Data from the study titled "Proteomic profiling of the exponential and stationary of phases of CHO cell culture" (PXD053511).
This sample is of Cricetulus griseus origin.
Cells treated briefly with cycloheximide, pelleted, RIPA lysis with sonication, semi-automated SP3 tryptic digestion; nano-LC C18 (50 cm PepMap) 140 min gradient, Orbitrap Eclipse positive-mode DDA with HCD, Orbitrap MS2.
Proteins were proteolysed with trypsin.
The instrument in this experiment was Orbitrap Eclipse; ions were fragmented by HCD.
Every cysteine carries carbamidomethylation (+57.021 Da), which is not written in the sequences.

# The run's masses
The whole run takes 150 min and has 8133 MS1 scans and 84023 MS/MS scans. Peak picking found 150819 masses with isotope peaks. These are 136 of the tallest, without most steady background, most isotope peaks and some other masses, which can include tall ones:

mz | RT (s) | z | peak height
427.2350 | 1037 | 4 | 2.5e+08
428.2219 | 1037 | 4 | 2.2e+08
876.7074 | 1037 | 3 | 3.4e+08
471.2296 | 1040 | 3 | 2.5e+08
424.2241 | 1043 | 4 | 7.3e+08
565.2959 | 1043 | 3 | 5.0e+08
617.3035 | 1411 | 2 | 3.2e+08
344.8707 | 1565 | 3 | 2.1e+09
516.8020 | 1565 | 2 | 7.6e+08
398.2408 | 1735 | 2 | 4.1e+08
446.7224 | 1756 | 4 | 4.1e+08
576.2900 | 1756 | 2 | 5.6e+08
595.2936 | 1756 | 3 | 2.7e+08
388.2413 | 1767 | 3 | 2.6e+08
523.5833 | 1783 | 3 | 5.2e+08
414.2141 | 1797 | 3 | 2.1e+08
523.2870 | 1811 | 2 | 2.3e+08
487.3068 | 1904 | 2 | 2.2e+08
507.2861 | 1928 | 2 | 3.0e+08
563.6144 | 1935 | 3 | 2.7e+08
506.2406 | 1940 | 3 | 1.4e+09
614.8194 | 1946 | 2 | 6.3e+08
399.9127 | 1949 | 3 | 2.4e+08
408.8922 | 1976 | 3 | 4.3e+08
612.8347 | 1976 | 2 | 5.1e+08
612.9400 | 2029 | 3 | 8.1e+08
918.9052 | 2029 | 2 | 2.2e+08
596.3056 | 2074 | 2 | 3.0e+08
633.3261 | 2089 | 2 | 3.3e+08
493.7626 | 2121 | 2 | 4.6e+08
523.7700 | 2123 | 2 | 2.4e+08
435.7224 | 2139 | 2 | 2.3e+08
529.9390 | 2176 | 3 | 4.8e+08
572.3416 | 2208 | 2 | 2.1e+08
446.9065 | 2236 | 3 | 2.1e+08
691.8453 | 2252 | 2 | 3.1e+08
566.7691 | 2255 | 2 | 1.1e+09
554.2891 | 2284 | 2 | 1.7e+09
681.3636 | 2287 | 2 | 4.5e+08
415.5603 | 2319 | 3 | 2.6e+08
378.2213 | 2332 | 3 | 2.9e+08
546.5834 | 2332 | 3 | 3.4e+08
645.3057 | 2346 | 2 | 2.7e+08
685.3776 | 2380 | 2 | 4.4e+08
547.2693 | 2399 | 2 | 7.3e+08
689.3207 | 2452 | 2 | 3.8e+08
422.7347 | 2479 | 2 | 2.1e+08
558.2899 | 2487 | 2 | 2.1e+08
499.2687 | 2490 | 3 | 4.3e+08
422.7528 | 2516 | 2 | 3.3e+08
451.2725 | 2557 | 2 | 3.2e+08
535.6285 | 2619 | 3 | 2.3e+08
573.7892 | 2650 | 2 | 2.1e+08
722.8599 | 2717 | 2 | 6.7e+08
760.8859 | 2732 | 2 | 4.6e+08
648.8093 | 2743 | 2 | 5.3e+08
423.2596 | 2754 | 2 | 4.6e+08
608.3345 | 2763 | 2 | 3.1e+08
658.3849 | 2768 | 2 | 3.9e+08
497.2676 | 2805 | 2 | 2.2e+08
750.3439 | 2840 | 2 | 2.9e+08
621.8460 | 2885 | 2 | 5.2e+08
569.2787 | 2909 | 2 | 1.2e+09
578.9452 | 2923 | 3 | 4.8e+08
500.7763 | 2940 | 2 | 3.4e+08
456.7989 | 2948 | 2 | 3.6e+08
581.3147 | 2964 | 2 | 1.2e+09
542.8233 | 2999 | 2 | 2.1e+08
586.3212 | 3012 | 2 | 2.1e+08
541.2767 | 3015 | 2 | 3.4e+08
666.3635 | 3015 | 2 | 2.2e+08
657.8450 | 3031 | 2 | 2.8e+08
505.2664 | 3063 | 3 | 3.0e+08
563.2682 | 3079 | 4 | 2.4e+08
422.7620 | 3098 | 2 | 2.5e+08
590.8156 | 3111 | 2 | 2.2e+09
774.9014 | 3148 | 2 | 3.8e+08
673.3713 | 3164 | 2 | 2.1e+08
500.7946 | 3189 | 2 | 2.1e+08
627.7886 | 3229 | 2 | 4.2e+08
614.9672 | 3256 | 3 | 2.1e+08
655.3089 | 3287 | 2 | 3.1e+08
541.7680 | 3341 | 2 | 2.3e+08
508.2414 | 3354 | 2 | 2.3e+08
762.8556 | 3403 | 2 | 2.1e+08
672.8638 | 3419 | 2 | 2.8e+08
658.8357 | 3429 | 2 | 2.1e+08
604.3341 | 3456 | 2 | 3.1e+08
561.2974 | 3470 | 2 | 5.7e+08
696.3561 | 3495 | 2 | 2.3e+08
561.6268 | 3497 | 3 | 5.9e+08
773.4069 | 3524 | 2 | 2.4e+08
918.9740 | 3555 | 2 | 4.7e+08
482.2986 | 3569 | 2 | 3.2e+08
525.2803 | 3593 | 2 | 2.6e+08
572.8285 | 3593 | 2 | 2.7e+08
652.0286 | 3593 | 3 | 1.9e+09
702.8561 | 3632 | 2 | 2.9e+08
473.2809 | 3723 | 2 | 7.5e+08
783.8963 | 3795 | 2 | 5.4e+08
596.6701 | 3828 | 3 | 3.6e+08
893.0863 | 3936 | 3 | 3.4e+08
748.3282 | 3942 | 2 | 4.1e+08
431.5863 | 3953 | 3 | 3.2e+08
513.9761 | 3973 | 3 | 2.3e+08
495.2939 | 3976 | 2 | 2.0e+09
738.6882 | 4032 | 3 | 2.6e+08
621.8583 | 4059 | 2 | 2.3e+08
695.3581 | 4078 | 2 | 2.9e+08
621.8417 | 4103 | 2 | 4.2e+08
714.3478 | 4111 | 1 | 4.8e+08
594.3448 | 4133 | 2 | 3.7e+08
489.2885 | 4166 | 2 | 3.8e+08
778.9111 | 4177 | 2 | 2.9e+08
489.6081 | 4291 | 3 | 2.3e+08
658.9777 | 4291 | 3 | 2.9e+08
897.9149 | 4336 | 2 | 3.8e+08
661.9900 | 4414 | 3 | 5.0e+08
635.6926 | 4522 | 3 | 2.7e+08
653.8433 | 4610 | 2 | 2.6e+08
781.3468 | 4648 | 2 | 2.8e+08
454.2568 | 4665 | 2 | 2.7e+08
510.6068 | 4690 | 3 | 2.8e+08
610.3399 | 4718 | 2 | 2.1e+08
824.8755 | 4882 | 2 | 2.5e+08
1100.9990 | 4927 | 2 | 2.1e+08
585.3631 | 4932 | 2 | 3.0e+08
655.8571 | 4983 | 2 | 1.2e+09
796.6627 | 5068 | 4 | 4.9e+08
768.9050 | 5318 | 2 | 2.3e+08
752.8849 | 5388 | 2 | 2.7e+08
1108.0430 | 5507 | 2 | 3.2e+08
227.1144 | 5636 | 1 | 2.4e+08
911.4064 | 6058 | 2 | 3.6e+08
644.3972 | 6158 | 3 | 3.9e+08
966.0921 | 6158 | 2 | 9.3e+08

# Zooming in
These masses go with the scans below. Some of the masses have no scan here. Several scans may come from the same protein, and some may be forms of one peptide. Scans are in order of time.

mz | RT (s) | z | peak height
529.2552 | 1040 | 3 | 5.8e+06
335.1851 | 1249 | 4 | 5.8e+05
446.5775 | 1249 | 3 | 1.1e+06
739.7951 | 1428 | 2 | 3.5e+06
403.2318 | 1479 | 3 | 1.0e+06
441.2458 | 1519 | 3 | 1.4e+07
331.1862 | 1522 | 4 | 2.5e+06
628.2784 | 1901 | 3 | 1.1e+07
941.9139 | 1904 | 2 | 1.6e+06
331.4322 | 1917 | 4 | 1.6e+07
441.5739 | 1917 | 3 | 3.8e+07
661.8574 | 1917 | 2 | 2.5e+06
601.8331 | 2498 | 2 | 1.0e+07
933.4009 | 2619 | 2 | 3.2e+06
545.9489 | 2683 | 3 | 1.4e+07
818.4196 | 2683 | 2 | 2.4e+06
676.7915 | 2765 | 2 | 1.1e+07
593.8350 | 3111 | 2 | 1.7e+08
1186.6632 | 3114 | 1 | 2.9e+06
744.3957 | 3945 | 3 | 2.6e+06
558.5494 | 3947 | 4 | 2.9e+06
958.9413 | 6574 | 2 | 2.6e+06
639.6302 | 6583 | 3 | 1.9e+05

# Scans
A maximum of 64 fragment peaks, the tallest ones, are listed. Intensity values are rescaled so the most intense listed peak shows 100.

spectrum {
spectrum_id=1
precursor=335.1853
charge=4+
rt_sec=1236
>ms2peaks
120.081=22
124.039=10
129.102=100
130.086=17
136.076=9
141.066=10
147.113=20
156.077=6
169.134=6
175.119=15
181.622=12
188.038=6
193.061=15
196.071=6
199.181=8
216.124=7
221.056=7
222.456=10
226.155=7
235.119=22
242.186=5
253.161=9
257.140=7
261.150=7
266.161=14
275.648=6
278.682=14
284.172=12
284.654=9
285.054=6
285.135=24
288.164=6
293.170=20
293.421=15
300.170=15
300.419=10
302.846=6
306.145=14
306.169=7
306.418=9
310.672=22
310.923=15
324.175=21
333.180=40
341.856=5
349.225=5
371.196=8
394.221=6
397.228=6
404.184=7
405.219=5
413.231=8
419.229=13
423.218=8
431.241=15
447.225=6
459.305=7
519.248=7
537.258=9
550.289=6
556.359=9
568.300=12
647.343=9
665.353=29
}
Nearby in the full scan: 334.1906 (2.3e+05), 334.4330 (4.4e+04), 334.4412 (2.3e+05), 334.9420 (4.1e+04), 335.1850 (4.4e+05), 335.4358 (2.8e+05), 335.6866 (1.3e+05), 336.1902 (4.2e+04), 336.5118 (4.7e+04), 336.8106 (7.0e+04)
Match: NGM(ox)ILKPHFHK
Confidence: high
Alternatives: none in contention
Ions assigned:
m/z 129.102: y1-H2O+
m/z 333.180: y5++
m/z 665.353: y5+
m/z 120.081: immonium F
m/z 147.113: y1+
m/z 130.086: y1-NH3+
m/z 431.241: y3+
m/z 266.161: y2-H2O+
m/z 284.172: y2+
m/z 568.300: y4+
m/z 222.456: y5+++
m/z 284.654: y4++
m/z 413.231: y3-H2O+
m/z 216.124: y3++
m/z 519.248: internal PHFH
m/z 302.846: y7+++
m/z 550.289: y4-H2O+
m/z 397.228: y6++

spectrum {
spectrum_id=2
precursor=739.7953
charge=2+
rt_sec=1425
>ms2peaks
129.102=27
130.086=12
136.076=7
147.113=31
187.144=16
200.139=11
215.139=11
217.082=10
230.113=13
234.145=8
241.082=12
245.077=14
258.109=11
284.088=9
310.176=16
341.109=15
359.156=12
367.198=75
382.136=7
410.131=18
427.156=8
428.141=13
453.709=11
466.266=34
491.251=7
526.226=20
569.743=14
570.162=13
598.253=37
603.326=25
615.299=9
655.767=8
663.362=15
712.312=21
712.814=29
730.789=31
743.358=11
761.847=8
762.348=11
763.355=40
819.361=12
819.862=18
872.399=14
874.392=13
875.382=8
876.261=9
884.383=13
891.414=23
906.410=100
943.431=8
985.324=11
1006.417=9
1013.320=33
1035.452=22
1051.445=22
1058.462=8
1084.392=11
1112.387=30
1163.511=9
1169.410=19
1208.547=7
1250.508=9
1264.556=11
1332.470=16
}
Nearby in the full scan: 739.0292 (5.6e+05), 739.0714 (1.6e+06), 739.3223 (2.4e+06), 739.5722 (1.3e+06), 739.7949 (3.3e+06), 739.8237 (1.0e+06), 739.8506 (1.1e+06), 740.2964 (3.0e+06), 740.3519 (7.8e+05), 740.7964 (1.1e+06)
Match: (pyro)-QGDGSCQCHVGYK
Confidence: high
Alternatives: none in contention
Ions assigned:
m/z 367.198: y3+
m/z 763.355: y6+
m/z 598.253: y10++
m/z 466.266: y4+
m/z 1013.320: b9+
m/z 730.789: p-H2O++
m/z 147.113: y1+
m/z 1112.387: b10+
m/z 129.102: y1-H2O+
m/z 603.326: y5+
m/z 891.414: y7+
m/z 1051.445: y8+
m/z 526.226: y8++
m/z 1169.410: b11+
m/z 410.131: b5-H2O+
m/z 310.176: y2+
m/z 1332.470: b12+
m/z 341.109: b4+
m/z 569.743: y9++
m/z 874.392: y7-NH3+
m/z 428.141: b5+
m/z 570.162: b6-H2O+
m/z 130.086: y1-NH3+
m/z 1084.392: a10+
m/z 985.324: a9+
m/z 876.261: b8+
m/z 284.088: b3+
m/z 655.767: y11++
m/z 136.076: immonium Y
Likely interfering peptide: KVEEEQEADEEDVSEEDTENKEGASK, charge 4, m/z 739.07; its peaks: y2+ 234.145, b5+ 615.299, b6+ 743.358, b7+ 872.399, b8+ 943.431, b9+ 1058.462

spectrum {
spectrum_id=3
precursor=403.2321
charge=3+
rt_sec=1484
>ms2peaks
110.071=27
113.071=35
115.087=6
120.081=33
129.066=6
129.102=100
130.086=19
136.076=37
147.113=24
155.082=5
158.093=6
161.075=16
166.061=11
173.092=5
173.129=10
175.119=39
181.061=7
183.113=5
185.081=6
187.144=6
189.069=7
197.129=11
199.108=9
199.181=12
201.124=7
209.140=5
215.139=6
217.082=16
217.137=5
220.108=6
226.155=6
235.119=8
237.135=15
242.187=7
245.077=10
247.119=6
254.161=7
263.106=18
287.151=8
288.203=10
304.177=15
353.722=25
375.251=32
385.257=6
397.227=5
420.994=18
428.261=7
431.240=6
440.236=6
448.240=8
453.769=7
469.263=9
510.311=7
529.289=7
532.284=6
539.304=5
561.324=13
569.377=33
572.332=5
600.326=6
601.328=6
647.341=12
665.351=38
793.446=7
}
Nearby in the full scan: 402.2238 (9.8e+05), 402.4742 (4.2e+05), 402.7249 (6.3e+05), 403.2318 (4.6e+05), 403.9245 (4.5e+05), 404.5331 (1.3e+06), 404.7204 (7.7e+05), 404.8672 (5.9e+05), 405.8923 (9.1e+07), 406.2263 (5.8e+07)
Against scan 1, this peptide measures about 130.04 Da lighter. The peaks in common include scan 1's y1+, y3+, y5+ and y6++.
Match: GMILKPHFHK
Confidence: high
Alternatives: none in contention
Ions assigned:
m/z 129.102: y1-H2O+
m/z 665.351: y5+
m/z 120.081: immonium F
m/z 110.071: immonium H
m/z 147.113: y1+
m/z 130.086: y1-NH3+
m/z 161.075: a2+
m/z 510.311: y8++
m/z 793.446: y6+
m/z 189.069: b2+
m/z 453.769: y7++
m/z 431.240: y3+
m/z 397.227: y6++

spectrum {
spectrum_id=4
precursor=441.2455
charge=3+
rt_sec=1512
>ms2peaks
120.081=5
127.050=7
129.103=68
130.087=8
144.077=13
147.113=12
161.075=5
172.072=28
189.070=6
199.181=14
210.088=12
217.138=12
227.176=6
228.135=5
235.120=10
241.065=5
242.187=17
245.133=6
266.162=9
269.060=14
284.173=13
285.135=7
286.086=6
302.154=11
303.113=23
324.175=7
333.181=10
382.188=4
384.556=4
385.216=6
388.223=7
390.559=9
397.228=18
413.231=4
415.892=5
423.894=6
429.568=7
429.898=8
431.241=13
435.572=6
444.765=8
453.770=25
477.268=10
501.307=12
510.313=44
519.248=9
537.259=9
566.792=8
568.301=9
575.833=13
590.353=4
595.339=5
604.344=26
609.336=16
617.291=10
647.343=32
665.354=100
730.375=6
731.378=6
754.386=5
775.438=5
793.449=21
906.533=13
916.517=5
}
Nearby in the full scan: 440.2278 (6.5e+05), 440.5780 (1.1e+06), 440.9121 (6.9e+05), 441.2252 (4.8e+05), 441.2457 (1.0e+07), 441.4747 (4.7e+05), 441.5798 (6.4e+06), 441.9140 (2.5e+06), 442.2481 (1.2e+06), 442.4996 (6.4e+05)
Against scan 1, the neutral mass is about 16.00 Da lighter. The peaks in common include scan 1's y1+, y2+, y3+, y4+, y5+, y5++ and y6++.
Match: NGMILKPHFHK
Confidence: high
Alternatives: none in contention
Ions assigned:
m/z 665.354: y5+
m/z 129.103: y1-H2O+
m/z 510.313: y8++
m/z 172.072: b2+
m/z 604.344: y10++
m/z 453.770: y7++
m/z 303.113: b3+
m/z 793.449: y6+
m/z 397.228: y6++
m/z 242.187: internal LK
m/z 199.181: internal IL-CO
m/z 906.533: y7+
m/z 575.833: y9++
m/z 144.077: a2+
m/z 431.241: y3+
m/z 284.173: y2+
m/z 147.113: y1+
m/z 217.138: internal MI-CO
m/z 302.154: internal GMI
m/z 333.181: y5++
m/z 235.120: internal PH
m/z 568.301: y4+
m/z 266.162: y2-H2O+
m/z 519.248: internal PHFH
m/z 130.087: y1-NH3+
m/z 285.135: internal HF
m/z 286.086: b3-NH3+
m/z 227.176: internal IL
m/z 245.133: internal MI
m/z 189.070: internal GM
m/z 435.572: p-NH3+++
m/z 120.081: immonium F
m/z 161.075: internal GM-CO
m/z 413.231: y3-H2O+
m/z 382.188: internal PHF
Likely interfering peptide: TRTEELITQTK, charge 3, m/z 440.58; its peaks: y4+ 477.268, y5+ 590.353, b5+ 617.291, b6+ 730.375

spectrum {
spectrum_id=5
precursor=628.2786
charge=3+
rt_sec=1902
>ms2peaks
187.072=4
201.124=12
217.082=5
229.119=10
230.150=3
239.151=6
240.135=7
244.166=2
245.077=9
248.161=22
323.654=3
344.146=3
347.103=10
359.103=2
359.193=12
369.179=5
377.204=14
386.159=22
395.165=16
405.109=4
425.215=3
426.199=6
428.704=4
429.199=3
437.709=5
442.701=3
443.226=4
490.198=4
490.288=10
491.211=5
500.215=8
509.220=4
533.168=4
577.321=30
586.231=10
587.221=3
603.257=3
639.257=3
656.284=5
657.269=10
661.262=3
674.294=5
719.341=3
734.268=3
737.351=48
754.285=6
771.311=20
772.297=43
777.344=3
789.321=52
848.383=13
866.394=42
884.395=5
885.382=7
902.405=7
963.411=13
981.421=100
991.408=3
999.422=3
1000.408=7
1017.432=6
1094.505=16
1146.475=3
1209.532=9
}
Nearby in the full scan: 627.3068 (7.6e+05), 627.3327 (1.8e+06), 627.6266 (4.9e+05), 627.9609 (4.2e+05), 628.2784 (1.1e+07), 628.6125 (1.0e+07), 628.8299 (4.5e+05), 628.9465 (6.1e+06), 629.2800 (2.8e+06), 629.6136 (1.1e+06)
Match: QKGECADIDECSLETK
Confidence: high
Alternatives: none in contention
Ions assigned:
m/z 981.421: y8+
m/z 789.321: b7+
m/z 737.351: y6+
m/z 772.297: b7-NH3+
m/z 866.394: y7+
m/z 577.321: y5+
m/z 248.161: y2+
m/z 386.159: b7-H2O++
m/z 771.311: b7-H2O+
m/z 1094.505: y9+
m/z 395.165: b7++
m/z 377.204: y3+
m/z 963.411: y8-H2O+
m/z 848.383: y7-H2O+
m/z 201.124: internal SL
m/z 359.193: y3-H2O+
m/z 490.288: y4+
m/z 347.103: internal GEC
m/z 586.231: b5-NH3+
m/z 229.119: internal DI
m/z 657.269: b6-NH3+
m/z 1209.532: y10+
m/z 245.077: internal DE
m/z 500.215: b9-H2O++
m/z 240.135: b2-NH3+
m/z 885.382: b8-NH3+
m/z 1000.408: b9-NH3+
m/z 902.405: b8+
m/z 426.199: b4-NH3+
m/z 239.151: b2-H2O+
m/z 1017.432: b9+
m/z 674.294: b6+
m/z 217.082: internal DE-CO
m/z 369.179: y6++
m/z 884.395: b8-H2O+
m/z 491.211: y8++
m/z 656.284: b6-H2O+
m/z 443.226: b4+
m/z 509.220: b9++
m/z 187.072: internal GE
m/z 490.198: internal ECSL
m/z 405.109: internal DEC
m/z 999.422: b9-H2O+
m/z 603.257: b5+
m/z 230.150: y2-H2O+
m/z 425.215: b4-H2O+
m/z 719.341: y6-H2O+
m/z 1146.475: b10+
m/z 442.701: b8-H2O++
m/z 344.146: internal DID

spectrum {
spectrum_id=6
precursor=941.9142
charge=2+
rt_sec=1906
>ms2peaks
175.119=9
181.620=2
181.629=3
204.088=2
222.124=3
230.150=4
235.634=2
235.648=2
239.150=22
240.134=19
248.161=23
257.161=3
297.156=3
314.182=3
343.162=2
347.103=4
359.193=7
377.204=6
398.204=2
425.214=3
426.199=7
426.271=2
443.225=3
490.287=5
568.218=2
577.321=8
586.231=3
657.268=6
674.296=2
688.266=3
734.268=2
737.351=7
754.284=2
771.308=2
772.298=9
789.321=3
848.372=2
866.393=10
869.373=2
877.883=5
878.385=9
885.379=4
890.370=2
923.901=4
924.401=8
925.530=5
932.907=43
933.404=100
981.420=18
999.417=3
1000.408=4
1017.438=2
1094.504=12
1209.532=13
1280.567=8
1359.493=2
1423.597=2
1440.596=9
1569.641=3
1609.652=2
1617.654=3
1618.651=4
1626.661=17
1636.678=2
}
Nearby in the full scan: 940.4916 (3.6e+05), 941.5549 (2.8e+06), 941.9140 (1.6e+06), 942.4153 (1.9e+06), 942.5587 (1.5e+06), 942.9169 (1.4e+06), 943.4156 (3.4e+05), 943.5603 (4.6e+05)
The same neutral mass as scan 5, in a different charge state and at about the same time. The peaks in common include scan 5's y3+, y4+, y5+, y6+, y7+, y8+, y9+ and y10+.
Match: QKGECADIDECSLETK
Confidence: high
Alternatives: none in contention
Ions assigned:
m/z 933.404: p-NH3++
m/z 932.907: p-H2O++
m/z 248.161: y2+
m/z 239.150: b2-H2O+
m/z 240.134: b2-NH3+
m/z 981.420: y8+
m/z 1626.661: y14+
m/z 1209.532: y10+
m/z 1094.504: y9+
m/z 866.393: y7+
m/z 878.385: y15++ M+1
m/z 772.298: b7-NH3+
m/z 1440.596: y12+
m/z 1280.567: y11+
m/z 577.321: y5+
m/z 359.193: y3-H2O+
m/z 426.199: b4-NH3+
m/z 737.351: y6+
m/z 377.204: y3+
m/z 657.268: b6-NH3+
m/z 490.287: y4+
m/z 877.883: y15++
m/z 885.379: b8-NH3+
m/z 1000.408: b9-NH3+
m/z 347.103: internal GEC
m/z 1618.651: b14-NH3+
m/z 230.150: y2-H2O+
m/z 443.225: b4+
m/z 999.417: b9-H2O+
m/z 586.231: b5-NH3+
m/z 297.156: b3-NH3+
m/z 1617.654: b14-H2O+
m/z 789.321: b7+
m/z 425.214: b4-H2O+
m/z 257.161: b2+
m/z 688.266: b12-H2O++
m/z 314.182: b3+
m/z 1569.641: y13+
m/z 771.308: b7-H2O+
m/z 1017.438: b9+
m/z 674.296: b6+
m/z 869.373: y15-NH3++

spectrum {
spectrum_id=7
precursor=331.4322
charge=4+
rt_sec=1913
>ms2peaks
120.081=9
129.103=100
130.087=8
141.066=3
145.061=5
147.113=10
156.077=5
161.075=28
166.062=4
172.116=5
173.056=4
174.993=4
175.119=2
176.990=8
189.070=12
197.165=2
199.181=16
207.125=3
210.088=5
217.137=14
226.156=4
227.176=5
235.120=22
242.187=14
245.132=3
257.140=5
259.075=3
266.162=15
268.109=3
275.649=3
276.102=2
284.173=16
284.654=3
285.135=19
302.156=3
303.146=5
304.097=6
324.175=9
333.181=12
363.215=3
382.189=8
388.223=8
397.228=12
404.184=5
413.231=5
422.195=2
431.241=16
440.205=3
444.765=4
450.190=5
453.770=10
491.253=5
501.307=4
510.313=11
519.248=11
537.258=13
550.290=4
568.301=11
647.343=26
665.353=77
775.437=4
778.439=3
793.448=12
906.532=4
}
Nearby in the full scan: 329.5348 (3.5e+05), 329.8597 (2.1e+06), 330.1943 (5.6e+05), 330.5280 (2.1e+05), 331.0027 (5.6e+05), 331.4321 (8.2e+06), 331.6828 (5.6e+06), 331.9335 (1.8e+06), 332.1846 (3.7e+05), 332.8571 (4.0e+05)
Compared with scan 4, this peptide measures about 0.99 Da heavier. Shared peaks include scan 4's y4+, y5+, y5++, y6+, y6++, y7+, y7++ and y8++. Moved by the same mass: scan 4's b2+ to 173.056, b3+ to 304.097.
Match: N(deam)GMILKPHFHK
Confidence: high
Alternatives: none in contention
Ions assigned:
m/z 129.103: y1-H2O+
m/z 665.353: y5+
m/z 431.241: y3+
m/z 284.173: y2+
m/z 266.162: y2-H2O+
m/z 397.228: y6++
m/z 333.181: y5++
m/z 793.448: y6+
m/z 519.248: internal PHFH
m/z 568.301: y4+
m/z 510.313: y8++
m/z 453.770: y7++
m/z 147.113: y1+
m/z 120.081: immonium F
m/z 382.189: internal PHF
m/z 130.087: y1-NH3+
m/z 304.097: b3+
m/z 413.231: y3-H2O+
m/z 145.061: a2+
m/z 173.056: b2+
m/z 550.290: y4-H2O+
m/z 906.532: y7+
m/z 363.215: internal KPH
m/z 284.654: y4++
m/z 302.156: internal GMI
m/z 422.195: internal HFH
m/z 276.102: a3+

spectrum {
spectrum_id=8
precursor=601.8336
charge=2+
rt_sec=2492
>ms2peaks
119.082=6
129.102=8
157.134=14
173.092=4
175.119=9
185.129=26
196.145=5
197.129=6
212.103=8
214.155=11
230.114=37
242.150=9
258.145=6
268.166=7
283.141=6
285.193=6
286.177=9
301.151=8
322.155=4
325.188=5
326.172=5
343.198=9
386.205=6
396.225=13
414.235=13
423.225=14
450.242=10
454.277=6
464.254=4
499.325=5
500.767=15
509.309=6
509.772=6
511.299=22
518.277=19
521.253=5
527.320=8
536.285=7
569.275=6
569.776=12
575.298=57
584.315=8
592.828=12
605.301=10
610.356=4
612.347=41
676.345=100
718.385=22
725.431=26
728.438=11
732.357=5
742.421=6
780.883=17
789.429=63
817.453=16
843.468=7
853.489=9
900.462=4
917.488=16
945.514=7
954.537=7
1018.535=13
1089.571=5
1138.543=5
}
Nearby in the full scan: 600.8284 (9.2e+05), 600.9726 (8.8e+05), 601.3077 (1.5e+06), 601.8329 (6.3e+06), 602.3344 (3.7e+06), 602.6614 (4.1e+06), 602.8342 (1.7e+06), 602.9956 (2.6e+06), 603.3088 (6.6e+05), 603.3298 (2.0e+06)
Match: LATQLTGPVM(ox)R
Confidence: high
Alternatives: none in contention
Ions assigned:
m/z 676.345: y6+
m/z 789.429: y7+
m/z 575.298: y5+
m/z 612.347: y6-CH4SO+
m/z 230.114: internal TQ
m/z 725.431: y7-CH4SO+
m/z 185.129: b2+
m/z 511.299: y5-CH4SO+
m/z 518.277: y4+
m/z 917.488: y8+
m/z 500.767: y9-H2O++
m/z 157.134: a2+
m/z 414.235: b4+
m/z 396.225: b4-H2O+
m/z 1018.535: y9+
m/z 592.828: p-H2O++
m/z 214.155: internal QL-CO
m/z 450.242: y8-H2O++
m/z 242.150: internal QL
m/z 343.198: internal TQL
m/z 286.177: b3+
m/z 853.489: y8-CH4SO+
m/z 175.119: y1+
m/z 527.320: b5+
m/z 301.151: internal ATQ
m/z 212.103: internal TQ-H2O
m/z 954.537: y9-CH4SO+
m/z 536.285: y10-H2O++
m/z 268.166: b3-H2O+
m/z 197.129: internal PV
m/z 454.277: y4-CH4SO+
m/z 509.772: y9++
m/z 509.309: b5-H2O+
m/z 283.141: internal ATQ-H2O
m/z 325.188: internal TQL-H2O
m/z 499.325: a5+
m/z 1089.571: y10+
m/z 900.462: y8-NH3+
m/z 610.356: b6-H2O+
m/z 173.092: internal AT
m/z 322.155: y2+

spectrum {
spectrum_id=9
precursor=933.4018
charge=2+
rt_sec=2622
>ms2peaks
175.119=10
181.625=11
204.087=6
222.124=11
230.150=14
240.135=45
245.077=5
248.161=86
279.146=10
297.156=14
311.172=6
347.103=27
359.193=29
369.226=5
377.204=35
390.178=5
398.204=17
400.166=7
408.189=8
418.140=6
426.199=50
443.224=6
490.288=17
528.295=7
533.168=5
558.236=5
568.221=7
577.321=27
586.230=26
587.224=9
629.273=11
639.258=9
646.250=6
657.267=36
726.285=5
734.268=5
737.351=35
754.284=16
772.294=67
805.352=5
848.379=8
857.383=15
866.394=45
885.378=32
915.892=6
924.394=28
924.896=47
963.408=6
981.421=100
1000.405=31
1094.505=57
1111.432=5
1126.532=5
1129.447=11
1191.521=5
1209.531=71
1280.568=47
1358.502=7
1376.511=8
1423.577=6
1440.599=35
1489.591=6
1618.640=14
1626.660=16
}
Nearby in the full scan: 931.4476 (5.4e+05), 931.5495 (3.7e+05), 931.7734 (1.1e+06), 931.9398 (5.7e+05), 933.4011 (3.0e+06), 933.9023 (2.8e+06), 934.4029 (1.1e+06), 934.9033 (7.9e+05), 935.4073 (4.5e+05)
Relative to scan 6, this peptide measures about 17.02 Da lighter. The peaks in common include that scan's y6+, y7+, y8+, y9+, y10+, y11+, y12+ and y14+. Moved by the same mass: scan 6's b2+ to 240.135, b3+ to 297.156, b4+ to 426.199, b6+ to 657.267, b7+ to 772.294.
Match: (pyro)-QKGECADIDECSLETK
Confidence: high
Alternatives: none in contention
Ions assigned:
m/z 981.421: y8+
m/z 248.161: y2+
m/z 1209.531: y10+
m/z 772.294: b7+
m/z 1094.505: y9+
m/z 426.199: b4+
m/z 1280.568: y11+
m/z 924.896: p-H2O++ M+1
m/z 866.394: y7+
m/z 240.135: b2+
m/z 657.267: b6+
m/z 377.204: y3+
m/z 1440.599: y12+
m/z 737.351: y6+
m/z 885.378: b8+
m/z 1000.405: b9+
m/z 359.193: y3-H2O+
m/z 924.394: p-H2O++
m/z 347.103: internal GEC
m/z 577.321: y5+
m/z 586.230: b5+
m/z 490.288: y4+
m/z 398.204: a4+
m/z 1626.660: y14+
m/z 754.284: b7-H2O+
m/z 857.383: a8+
m/z 230.150: y2-H2O+
m/z 1618.640: b14+
m/z 297.156: b3+
m/z 1129.447: b10+
m/z 222.124: b2-H2O+
m/z 629.273: a6+
m/z 279.146: b3-H2O+
m/z 639.258: b6-H2O+
m/z 408.189: b4-H2O+
m/z 1376.511: b12+
m/z 848.379: y7-H2O+
m/z 568.221: b5-H2O+
m/z 1358.502: b12-H2O+
m/z 418.140: internal GECA
m/z 1423.577: y12-NH3+
m/z 1489.591: b13+
m/z 963.408: y8-H2O+
m/z 1191.521: y10-H2O+
m/z 558.236: a5+
m/z 1111.432: b10-H2O+
m/z 245.077: internal DE

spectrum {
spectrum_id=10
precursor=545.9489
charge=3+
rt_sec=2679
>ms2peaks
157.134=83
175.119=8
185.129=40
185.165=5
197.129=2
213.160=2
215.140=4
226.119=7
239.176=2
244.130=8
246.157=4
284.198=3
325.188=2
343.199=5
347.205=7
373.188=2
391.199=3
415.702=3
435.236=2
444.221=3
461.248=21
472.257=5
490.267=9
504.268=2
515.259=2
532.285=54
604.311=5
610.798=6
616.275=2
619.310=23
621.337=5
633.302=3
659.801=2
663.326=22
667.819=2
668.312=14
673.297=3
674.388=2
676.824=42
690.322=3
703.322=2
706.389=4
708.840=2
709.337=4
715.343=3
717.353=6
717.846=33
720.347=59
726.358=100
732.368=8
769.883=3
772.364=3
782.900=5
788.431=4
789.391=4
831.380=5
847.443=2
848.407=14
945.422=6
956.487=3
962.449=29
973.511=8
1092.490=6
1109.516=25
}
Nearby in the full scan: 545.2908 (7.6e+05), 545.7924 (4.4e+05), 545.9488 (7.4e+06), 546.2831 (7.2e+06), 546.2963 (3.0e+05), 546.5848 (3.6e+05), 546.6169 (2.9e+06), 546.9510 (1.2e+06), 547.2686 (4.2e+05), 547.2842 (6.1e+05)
Match: ALVDKFNQGMANTAR
Confidence: high
Alternatives: none in contention
Ions assigned:
m/z 726.358: y13++
m/z 157.134: a2+
m/z 720.347: y7+
m/z 532.285: y5+
m/z 676.824: y12++
m/z 185.129: b2+
m/z 717.846: y13-NH3++
m/z 962.449: y9+
m/z 1109.516: y10+
m/z 619.310: y11++
m/z 663.326: y6+
m/z 461.248: y4+
m/z 668.312: y12-NH3++
m/z 848.407: y8+
m/z 490.267: internal VDKF
m/z 244.130: internal DK
m/z 973.511: b9+
m/z 175.119: y1+
m/z 347.205: y3+
m/z 717.353: y13-H2O++
m/z 945.422: y9-NH3+
m/z 610.798: y11-NH3++
m/z 1092.490: y10-NH3+
m/z 782.900: y14++
m/z 343.199: internal VDK
m/z 185.165: internal LV-CO
m/z 831.380: y8-NH3+
m/z 246.157: y2+
m/z 788.431: b7+
m/z 284.198: b3+
m/z 956.487: b9-NH3+
m/z 391.199: internal DKF
m/z 415.702: y8-H2O++
m/z 444.221: y4-NH3+
m/z 667.819: y12-H2O++
m/z 213.160: internal LV
m/z 515.259: y5-NH3+
m/z 703.322: y7-NH3+
m/z 674.388: b6+

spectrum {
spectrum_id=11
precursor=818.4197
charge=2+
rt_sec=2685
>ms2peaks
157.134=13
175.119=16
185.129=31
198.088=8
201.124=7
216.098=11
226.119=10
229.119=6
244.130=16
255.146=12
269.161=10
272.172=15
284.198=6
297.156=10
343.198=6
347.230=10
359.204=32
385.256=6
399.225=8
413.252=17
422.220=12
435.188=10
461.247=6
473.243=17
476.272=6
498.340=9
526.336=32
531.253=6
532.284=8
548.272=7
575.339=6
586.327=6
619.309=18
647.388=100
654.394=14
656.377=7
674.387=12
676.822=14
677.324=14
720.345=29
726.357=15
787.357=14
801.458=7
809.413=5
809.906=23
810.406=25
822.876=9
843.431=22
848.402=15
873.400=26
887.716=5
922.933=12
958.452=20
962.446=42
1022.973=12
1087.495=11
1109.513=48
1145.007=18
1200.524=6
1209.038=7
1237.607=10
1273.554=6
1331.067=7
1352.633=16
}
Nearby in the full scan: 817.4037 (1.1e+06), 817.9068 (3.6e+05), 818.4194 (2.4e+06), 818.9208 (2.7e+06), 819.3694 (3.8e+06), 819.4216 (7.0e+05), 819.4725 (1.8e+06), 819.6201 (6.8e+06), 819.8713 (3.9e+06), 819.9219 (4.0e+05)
Same neutral mass as scan 10, in a different charge state and at about the same time. Shared peaks include scan 10's y5+, y7+, y8+, y9+, y10+, y11++, y12++ and y13++.
Match: ALVDKFNQGMANTAR
Confidence: high
Alternatives: none in contention
Ions assigned:
m/z 1109.513: y10+
m/z 962.446: y9+
m/z 185.129: b2+
m/z 720.345: y7+
m/z 810.406: p-NH3++ M+1
m/z 809.906: p-NH3++
m/z 619.309: y11++
m/z 175.119: y1+
m/z 1352.633: y12+
m/z 848.402: y8+
m/z 726.357: y13++
m/z 677.324: y12++ M+1
m/z 676.822: y12++
m/z 157.134: a2+
m/z 674.387: b6+
m/z 1237.607: y11+
m/z 532.284: y5+
m/z 399.225: b4+
m/z 656.377: b6-H2O+
m/z 284.198: b3+
m/z 461.247: y4+
m/z 343.198: internal VDK
m/z 809.413: p-H2O++
Likely interfering peptide: GGTVADLDEQDEEAVTAGGKEDEDPSKGDPSR, charge 4, m/z 819.37; its peaks: b3+ 216.098, y3+ 359.204, y5+ 531.253, y8+ 843.431, y9+ 958.452, y10+ 1087.495

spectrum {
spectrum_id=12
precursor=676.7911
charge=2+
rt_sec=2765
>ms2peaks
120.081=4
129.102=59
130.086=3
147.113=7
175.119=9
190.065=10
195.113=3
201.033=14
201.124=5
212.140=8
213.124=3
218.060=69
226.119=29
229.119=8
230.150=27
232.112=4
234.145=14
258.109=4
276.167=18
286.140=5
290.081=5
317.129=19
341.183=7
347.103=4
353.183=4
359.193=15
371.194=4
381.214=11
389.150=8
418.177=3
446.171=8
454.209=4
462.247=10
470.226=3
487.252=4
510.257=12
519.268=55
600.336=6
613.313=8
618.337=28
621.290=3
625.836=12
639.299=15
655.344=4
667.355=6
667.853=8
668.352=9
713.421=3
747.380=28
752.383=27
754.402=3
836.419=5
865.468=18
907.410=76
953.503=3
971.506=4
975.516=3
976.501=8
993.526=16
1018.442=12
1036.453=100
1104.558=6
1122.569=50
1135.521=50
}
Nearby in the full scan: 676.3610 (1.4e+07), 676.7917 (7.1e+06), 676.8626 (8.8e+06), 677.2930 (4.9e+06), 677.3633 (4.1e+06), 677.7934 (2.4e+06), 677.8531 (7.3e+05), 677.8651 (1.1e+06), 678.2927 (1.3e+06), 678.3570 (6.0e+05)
Match: GCVECEVGWTR
Confidence: high
Alternatives: none in contention
Ions assigned:
m/z 1036.453: y8+
m/z 907.410: y7+
m/z 218.060: b2+
m/z 519.268: y4+
m/z 1135.521: y9+
m/z 618.337: y5+
m/z 747.380: y6+
m/z 317.129: b3+
m/z 276.167: y2+
m/z 1018.442: y8-H2O+
m/z 462.247: y3+
m/z 190.065: a2+
m/z 175.119: y1+
m/z 446.171: b4+
m/z 229.119: internal VE
m/z 389.150: internal CVE
m/z 286.140: internal EVG
m/z 201.124: internal VE-CO
m/z 290.081: internal EC
m/z 454.209: y7++
m/z 418.177: a4+
Likely interfering peptide: TKEQILEEFSK, charge 2, m/z 676.36; its peaks: y1+ 147.113, b2+ 230.150, y2+ 234.145, b3+ 359.193, y3+ 381.214, b4+ 487.252, y4+ 510.257, b5+ 600.336, y5+ 639.299, b6+ 713.421, y6+ 752.383, y7+ 865.468, b8+ 971.506, y8+ 993.526, y9+ 1122.569

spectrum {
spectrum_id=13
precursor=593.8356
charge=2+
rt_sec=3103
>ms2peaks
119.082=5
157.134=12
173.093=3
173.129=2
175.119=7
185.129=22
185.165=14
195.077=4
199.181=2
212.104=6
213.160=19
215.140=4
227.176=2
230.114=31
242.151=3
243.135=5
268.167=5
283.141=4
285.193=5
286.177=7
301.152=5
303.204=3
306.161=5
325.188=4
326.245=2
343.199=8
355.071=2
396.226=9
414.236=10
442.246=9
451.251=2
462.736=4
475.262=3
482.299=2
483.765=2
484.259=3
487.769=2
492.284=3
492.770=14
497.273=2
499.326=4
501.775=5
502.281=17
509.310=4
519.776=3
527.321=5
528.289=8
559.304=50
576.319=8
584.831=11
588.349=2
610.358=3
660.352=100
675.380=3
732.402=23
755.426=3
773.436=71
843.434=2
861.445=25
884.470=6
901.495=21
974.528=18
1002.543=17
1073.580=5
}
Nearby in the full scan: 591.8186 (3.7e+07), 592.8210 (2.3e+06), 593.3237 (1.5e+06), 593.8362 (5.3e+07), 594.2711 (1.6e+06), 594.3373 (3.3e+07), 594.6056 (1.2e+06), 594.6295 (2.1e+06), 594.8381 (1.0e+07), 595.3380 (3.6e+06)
Compared with scan 8, this peptide measures about 16.00 Da lighter. Shared peaks include scan 8's b2+, b3+, b4+, b5+ and y1+. Moved by the same mass: scan 8's y2+ to 306.161, y4+ to 502.281, y5+ to 559.304, y6+ to 660.352, y7+ to 773.436.
Match: LATQLTGPVMR
Confidence: high
Alternatives: none in contention
Ions assigned:
m/z 660.352: y6+
m/z 773.436: y7+
m/z 559.304: y5+
m/z 230.114: internal TQ
m/z 185.129: b2+
m/z 901.495: y8+
m/z 1002.543: y9+
m/z 502.281: y4+
m/z 492.770: y9-H2O++
m/z 157.134: a2+
m/z 584.831: p-H2O++
m/z 414.236: b4+
m/z 396.226: b4-H2O+
m/z 442.246: y8-H2O++
m/z 528.289: y10-H2O++
m/z 343.199: internal TQL
m/z 286.177: b3+
m/z 175.119: y1+
m/z 212.104: internal TQ-H2O
m/z 884.470: y8-NH3+
m/z 301.152: internal ATQ
m/z 1073.580: y10+
m/z 527.321: b5+
m/z 501.775: y9++
m/z 268.167: b3-H2O+
m/z 306.161: y2+
m/z 283.141: internal ATQ-H2O
m/z 509.310: b5-H2O+
m/z 215.140: internal LT
m/z 325.188: internal TQL-H2O
m/z 499.326: a5+
m/z 755.426: y7-H2O+
m/z 242.151: internal QL
m/z 610.358: b6-H2O+
m/z 173.093: internal AT
m/z 451.251: y8++
Likely interfering peptide: VLIEGSINSVR, charge 2, m/z 593.84; its peaks: b2+ 213.160, b3+ 326.245, y4+ 475.262, y5+ 588.349, y6+ 675.380, y7+ 732.402, y8+ 861.445, y9+ 974.528

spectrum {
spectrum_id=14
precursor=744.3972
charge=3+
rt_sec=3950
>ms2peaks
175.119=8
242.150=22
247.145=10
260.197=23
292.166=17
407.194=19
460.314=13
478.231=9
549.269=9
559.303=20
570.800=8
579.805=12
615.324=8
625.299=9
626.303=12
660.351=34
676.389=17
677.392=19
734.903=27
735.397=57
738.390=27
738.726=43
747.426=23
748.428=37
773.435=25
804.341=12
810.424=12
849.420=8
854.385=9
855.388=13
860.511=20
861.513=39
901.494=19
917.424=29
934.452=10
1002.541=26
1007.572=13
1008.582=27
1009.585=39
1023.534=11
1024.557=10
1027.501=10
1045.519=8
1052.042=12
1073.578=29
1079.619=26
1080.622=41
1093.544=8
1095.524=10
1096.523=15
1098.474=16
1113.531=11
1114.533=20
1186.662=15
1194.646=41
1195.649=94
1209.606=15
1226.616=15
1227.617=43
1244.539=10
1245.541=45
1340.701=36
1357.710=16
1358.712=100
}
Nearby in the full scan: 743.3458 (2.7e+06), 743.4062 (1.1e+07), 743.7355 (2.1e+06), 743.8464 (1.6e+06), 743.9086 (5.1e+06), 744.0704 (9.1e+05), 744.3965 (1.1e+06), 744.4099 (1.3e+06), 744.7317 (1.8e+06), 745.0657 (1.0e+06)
Relative to scan 13, this peptide measures about 1044.51 Da heavier. Shared peaks include scan 13's y1+, y5+, y6+, y7+, y8+, y9+ and y10+.
Match: KGDSSAEELKLATQLTGPVMR
Confidence: high
Alternatives: none in contention
Ions assigned:
m/z 738.726: p-NH3+++
m/z 660.351: y6+
m/z 1073.578: y10+
m/z 917.424: b9+
m/z 738.390: p-H2O+++
m/z 1002.541: y9+
m/z 773.435: y7+
m/z 559.303: y5+
m/z 901.494: y8+
m/z 1186.662: y11+
m/z 579.805: b11++
m/z 1052.042: y20++
m/z 804.341: b8+
m/z 1023.534: y19++
m/z 1027.501: b10-H2O+
m/z 175.119: y1+
m/z 1045.519: b10+
m/z 615.324: b12++
m/z 570.800: b11-H2O++
Likely interfering peptide: KYDAFLASESLIK, charge 2, m/z 742.91; its peaks: y2+ 260.197, b2+ 292.166, b3+ 407.194, y4+ 460.314, b4+ 478.231, b5+ 625.299, y6+ 676.389, y7+ 747.426, y8+ 860.511, y9+ 1007.572

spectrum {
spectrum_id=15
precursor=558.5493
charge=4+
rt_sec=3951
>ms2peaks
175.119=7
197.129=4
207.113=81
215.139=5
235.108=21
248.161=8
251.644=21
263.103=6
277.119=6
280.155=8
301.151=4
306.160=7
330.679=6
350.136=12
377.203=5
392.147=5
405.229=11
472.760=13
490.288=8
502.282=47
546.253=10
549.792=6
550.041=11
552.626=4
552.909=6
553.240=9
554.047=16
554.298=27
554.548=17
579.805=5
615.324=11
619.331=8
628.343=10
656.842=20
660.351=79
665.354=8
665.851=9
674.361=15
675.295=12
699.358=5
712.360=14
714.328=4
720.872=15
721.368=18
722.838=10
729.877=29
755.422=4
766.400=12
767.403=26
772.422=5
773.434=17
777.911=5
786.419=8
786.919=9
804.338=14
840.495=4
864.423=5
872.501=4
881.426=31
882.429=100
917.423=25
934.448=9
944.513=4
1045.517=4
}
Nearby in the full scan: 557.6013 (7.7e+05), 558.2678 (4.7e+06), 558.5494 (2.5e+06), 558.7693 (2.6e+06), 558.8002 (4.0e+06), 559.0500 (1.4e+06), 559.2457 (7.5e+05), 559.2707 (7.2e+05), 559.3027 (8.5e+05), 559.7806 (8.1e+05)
Same neutral mass as scan 14, in a different charge state and at about the same time. The peaks in common include that scan's b8+, b9+, b10+, b11++, b12++, y1+, y6+ and y7+.
Match: KGDSSAEELKLATQLTGPVMR
Confidence: high
Alternatives: none in contention
Ions assigned:
m/z 660.351: y6+
m/z 502.282: y4+
m/z 729.877: b14++
m/z 554.298: p-NH3++++
m/z 917.423: b9+
m/z 251.644: y4++
m/z 656.842: b13-H2O++
m/z 721.368: b14-NH3++
m/z 773.434: y7+
m/z 554.548: p-NH3++++ M+1
m/z 554.047: p-H2O++++
m/z 720.872: b14-H2O++
m/z 804.338: b8+
m/z 675.295: b7+
m/z 405.229: y3+
m/z 615.324: b12++
m/z 546.253: b6+
m/z 665.851: b13++
m/z 786.919: b15++ M+1
m/z 280.155: y5++
m/z 786.419: b15++
m/z 175.119: y1+
m/z 306.160: y2+
m/z 330.679: y6++
m/z 777.911: b15-NH3++
m/z 215.139: internal LT
m/z 579.805: b11++
m/z 1045.517: b10+
m/z 755.422: y7-H2O+
m/z 197.129: internal PV
m/z 301.151: b3+
Likely interfering peptide: SFDFEIETK, charge 2, m/z 558.27; its peaks: b2+ 235.108, y2+ 248.161, b3+ 350.136, y3+ 377.203, y4+ 490.288, y5+ 619.331, y6+ 766.400, y7+ 881.426

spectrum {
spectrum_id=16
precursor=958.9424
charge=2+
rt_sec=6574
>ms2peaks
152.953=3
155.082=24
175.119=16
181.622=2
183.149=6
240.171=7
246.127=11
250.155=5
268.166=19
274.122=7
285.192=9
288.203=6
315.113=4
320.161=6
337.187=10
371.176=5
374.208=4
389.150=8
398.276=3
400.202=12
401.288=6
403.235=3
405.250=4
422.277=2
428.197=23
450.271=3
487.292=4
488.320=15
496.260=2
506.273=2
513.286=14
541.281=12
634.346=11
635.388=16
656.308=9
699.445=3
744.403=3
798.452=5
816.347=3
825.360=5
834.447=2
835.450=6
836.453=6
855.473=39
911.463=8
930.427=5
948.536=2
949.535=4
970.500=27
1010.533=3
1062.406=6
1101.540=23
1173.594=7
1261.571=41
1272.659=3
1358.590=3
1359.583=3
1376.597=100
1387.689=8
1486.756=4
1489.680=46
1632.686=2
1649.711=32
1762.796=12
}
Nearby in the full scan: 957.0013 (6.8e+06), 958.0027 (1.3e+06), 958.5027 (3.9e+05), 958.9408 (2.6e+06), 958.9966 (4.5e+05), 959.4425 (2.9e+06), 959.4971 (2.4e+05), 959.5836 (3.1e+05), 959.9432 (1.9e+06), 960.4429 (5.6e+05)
Match: GPLCIDCMDGYFSLLR
Confidence: high
Alternatives: none in contention
Ions assigned:
m/z 1376.597: y11+
m/z 1489.680: y12+
m/z 1261.571: y10+
m/z 855.473: y7+
m/z 1649.711: y13+
m/z 970.500: y8+
m/z 155.082: b2+
m/z 428.197: b4+
m/z 1101.540: y9+
m/z 268.166: b3+
m/z 175.119: y1+
m/z 635.388: y5+
m/z 488.320: y4+
m/z 513.286: a5+
m/z 1762.796: y14+
m/z 400.202: a4+
m/z 541.281: b5+
m/z 246.127: internal LC-CO
m/z 656.308: b6+
m/z 389.150: internal CID
m/z 240.171: a3+
m/z 274.122: internal LC
m/z 288.203: y2+
m/z 1062.406: b9+
m/z 401.288: y3+
m/z 930.427: y15++
m/z 798.452: y6+
m/z 825.360: y13++
m/z 371.176: internal PLC
m/z 250.155: b3-H2O+
m/z 1359.583: y11-NH3+
m/z 816.347: b7+
m/z 1358.590: y11-H2O+
m/z 1632.686: y13-NH3+
Likely interfering peptide: YGPIVDVYVPLDFYTR, charge 2, m/z 959.00; its peaks: y7+ 911.463, y8+ 1010.533, y9+ 1173.594, y10+ 1272.659, y11+ 1387.689, y12+ 1486.756

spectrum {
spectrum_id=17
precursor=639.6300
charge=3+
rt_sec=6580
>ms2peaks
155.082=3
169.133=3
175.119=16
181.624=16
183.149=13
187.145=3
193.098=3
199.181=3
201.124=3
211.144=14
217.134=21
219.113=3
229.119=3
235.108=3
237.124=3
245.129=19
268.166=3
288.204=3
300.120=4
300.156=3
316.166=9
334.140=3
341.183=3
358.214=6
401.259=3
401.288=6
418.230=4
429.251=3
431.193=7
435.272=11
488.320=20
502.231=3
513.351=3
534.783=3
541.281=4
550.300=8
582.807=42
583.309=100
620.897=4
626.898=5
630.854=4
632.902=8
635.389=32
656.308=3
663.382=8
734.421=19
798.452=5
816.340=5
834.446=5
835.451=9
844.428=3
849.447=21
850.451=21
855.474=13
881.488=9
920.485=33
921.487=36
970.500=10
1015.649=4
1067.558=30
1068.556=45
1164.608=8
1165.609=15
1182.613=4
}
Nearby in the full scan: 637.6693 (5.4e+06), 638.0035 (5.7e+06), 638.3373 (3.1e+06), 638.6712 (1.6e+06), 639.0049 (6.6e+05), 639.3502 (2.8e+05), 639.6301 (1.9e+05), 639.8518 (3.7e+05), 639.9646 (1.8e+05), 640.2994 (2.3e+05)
Same neutral mass as scan 16, at another charge and at about the same time. The peaks in common include scan 16's y1+, y2+, y3+, y4+, y5+, y6+, y7+ and y8+.
Match: GPLCIDCMDGYFSLLR
Confidence: high
Alternatives: none in contention
Ions assigned:
m/z 635.389: y5+
m/z 488.320: y4+
m/z 175.119: y1+
m/z 855.474: y7+
m/z 970.500: y8+
m/z 401.288: y3+
m/z 816.340: b7+
m/z 798.452: y6+
m/z 541.281: b5+
m/z 656.308: b6+
m/z 155.082: b2+
m/z 268.166: b3+
m/z 288.204: y2+
Likely interfering peptide: IPFADALDLFR, charge 2, m/z 639.35; its peaks: b2+ 211.144, b3+ 358.214, b4+ 429.251, y3+ 435.272, y4+ 550.300, y5+ 663.382, y6+ 734.421, y7+ 849.447, y8+ 920.485, y9+ 1067.558, y10+ 1164.608

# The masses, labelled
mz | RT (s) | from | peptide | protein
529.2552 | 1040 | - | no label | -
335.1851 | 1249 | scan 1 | NGM(ox)ILKPHFHK | RPL13
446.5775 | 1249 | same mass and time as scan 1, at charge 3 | NGM(ox)ILKPHFHK | RPL13
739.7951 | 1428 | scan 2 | (pyro)-QGDGSCQCHVGYK | CRELD2
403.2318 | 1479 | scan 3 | GMILKPHFHK | RPL13
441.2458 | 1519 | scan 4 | NGMILKPHFHK | RPL13
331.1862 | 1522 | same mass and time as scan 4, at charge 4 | NGMILKPHFHK | RPL13
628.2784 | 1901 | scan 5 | QKGECADIDECSLETK | CRELD2
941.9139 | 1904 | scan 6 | QKGECADIDECSLETK | CRELD2
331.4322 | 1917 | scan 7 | N(deam)GMILKPHFHK | RPL13
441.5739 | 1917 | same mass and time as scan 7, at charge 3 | N(deam)GMILKPHFHK | RPL13
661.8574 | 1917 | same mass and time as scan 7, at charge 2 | N(deam)GMILKPHFHK | RPL13
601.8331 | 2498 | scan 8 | LATQLTGPVM(ox)R | RPL13
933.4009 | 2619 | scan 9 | (pyro)-QKGECADIDECSLETK | CRELD2
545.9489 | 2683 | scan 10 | ALVDKFNQGMANTAR | CRELD2
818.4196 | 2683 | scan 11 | ALVDKFNQGMANTAR | CRELD2
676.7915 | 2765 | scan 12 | GCVECEVGWTR | CRELD2
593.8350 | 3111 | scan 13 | LATQLTGPVMR | RPL13
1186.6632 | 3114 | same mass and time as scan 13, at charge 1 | LATQLTGPVMR | RPL13
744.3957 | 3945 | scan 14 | KGDSSAEELKLATQLTGPVMR | RPL13
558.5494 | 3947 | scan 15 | KGDSSAEELKLATQLTGPVMR | RPL13
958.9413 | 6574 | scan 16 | GPLCIDCMDGYFSLLR | CRELD2
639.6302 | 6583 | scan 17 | GPLCIDCMDGYFSLLR | CRELD2

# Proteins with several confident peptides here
- Scans 1, 3, 4, 7, 8, 13, 14 and 15: 4 peptides of Large ribosomal subunit protein eL13 (RPL13, Q9Z313). These scans cover residues 6-16 and 136-156 of its 211 residues.
- Scans 2, 5, 6, 9, 10, 11, 12, 16 and 17: 5 peptides of Protein disulfide isomerase CRELD2 (CRELD2, Q60438). These scans cover residues 35-49, 160-188, 212-222 and 283-298 of its 348 residues.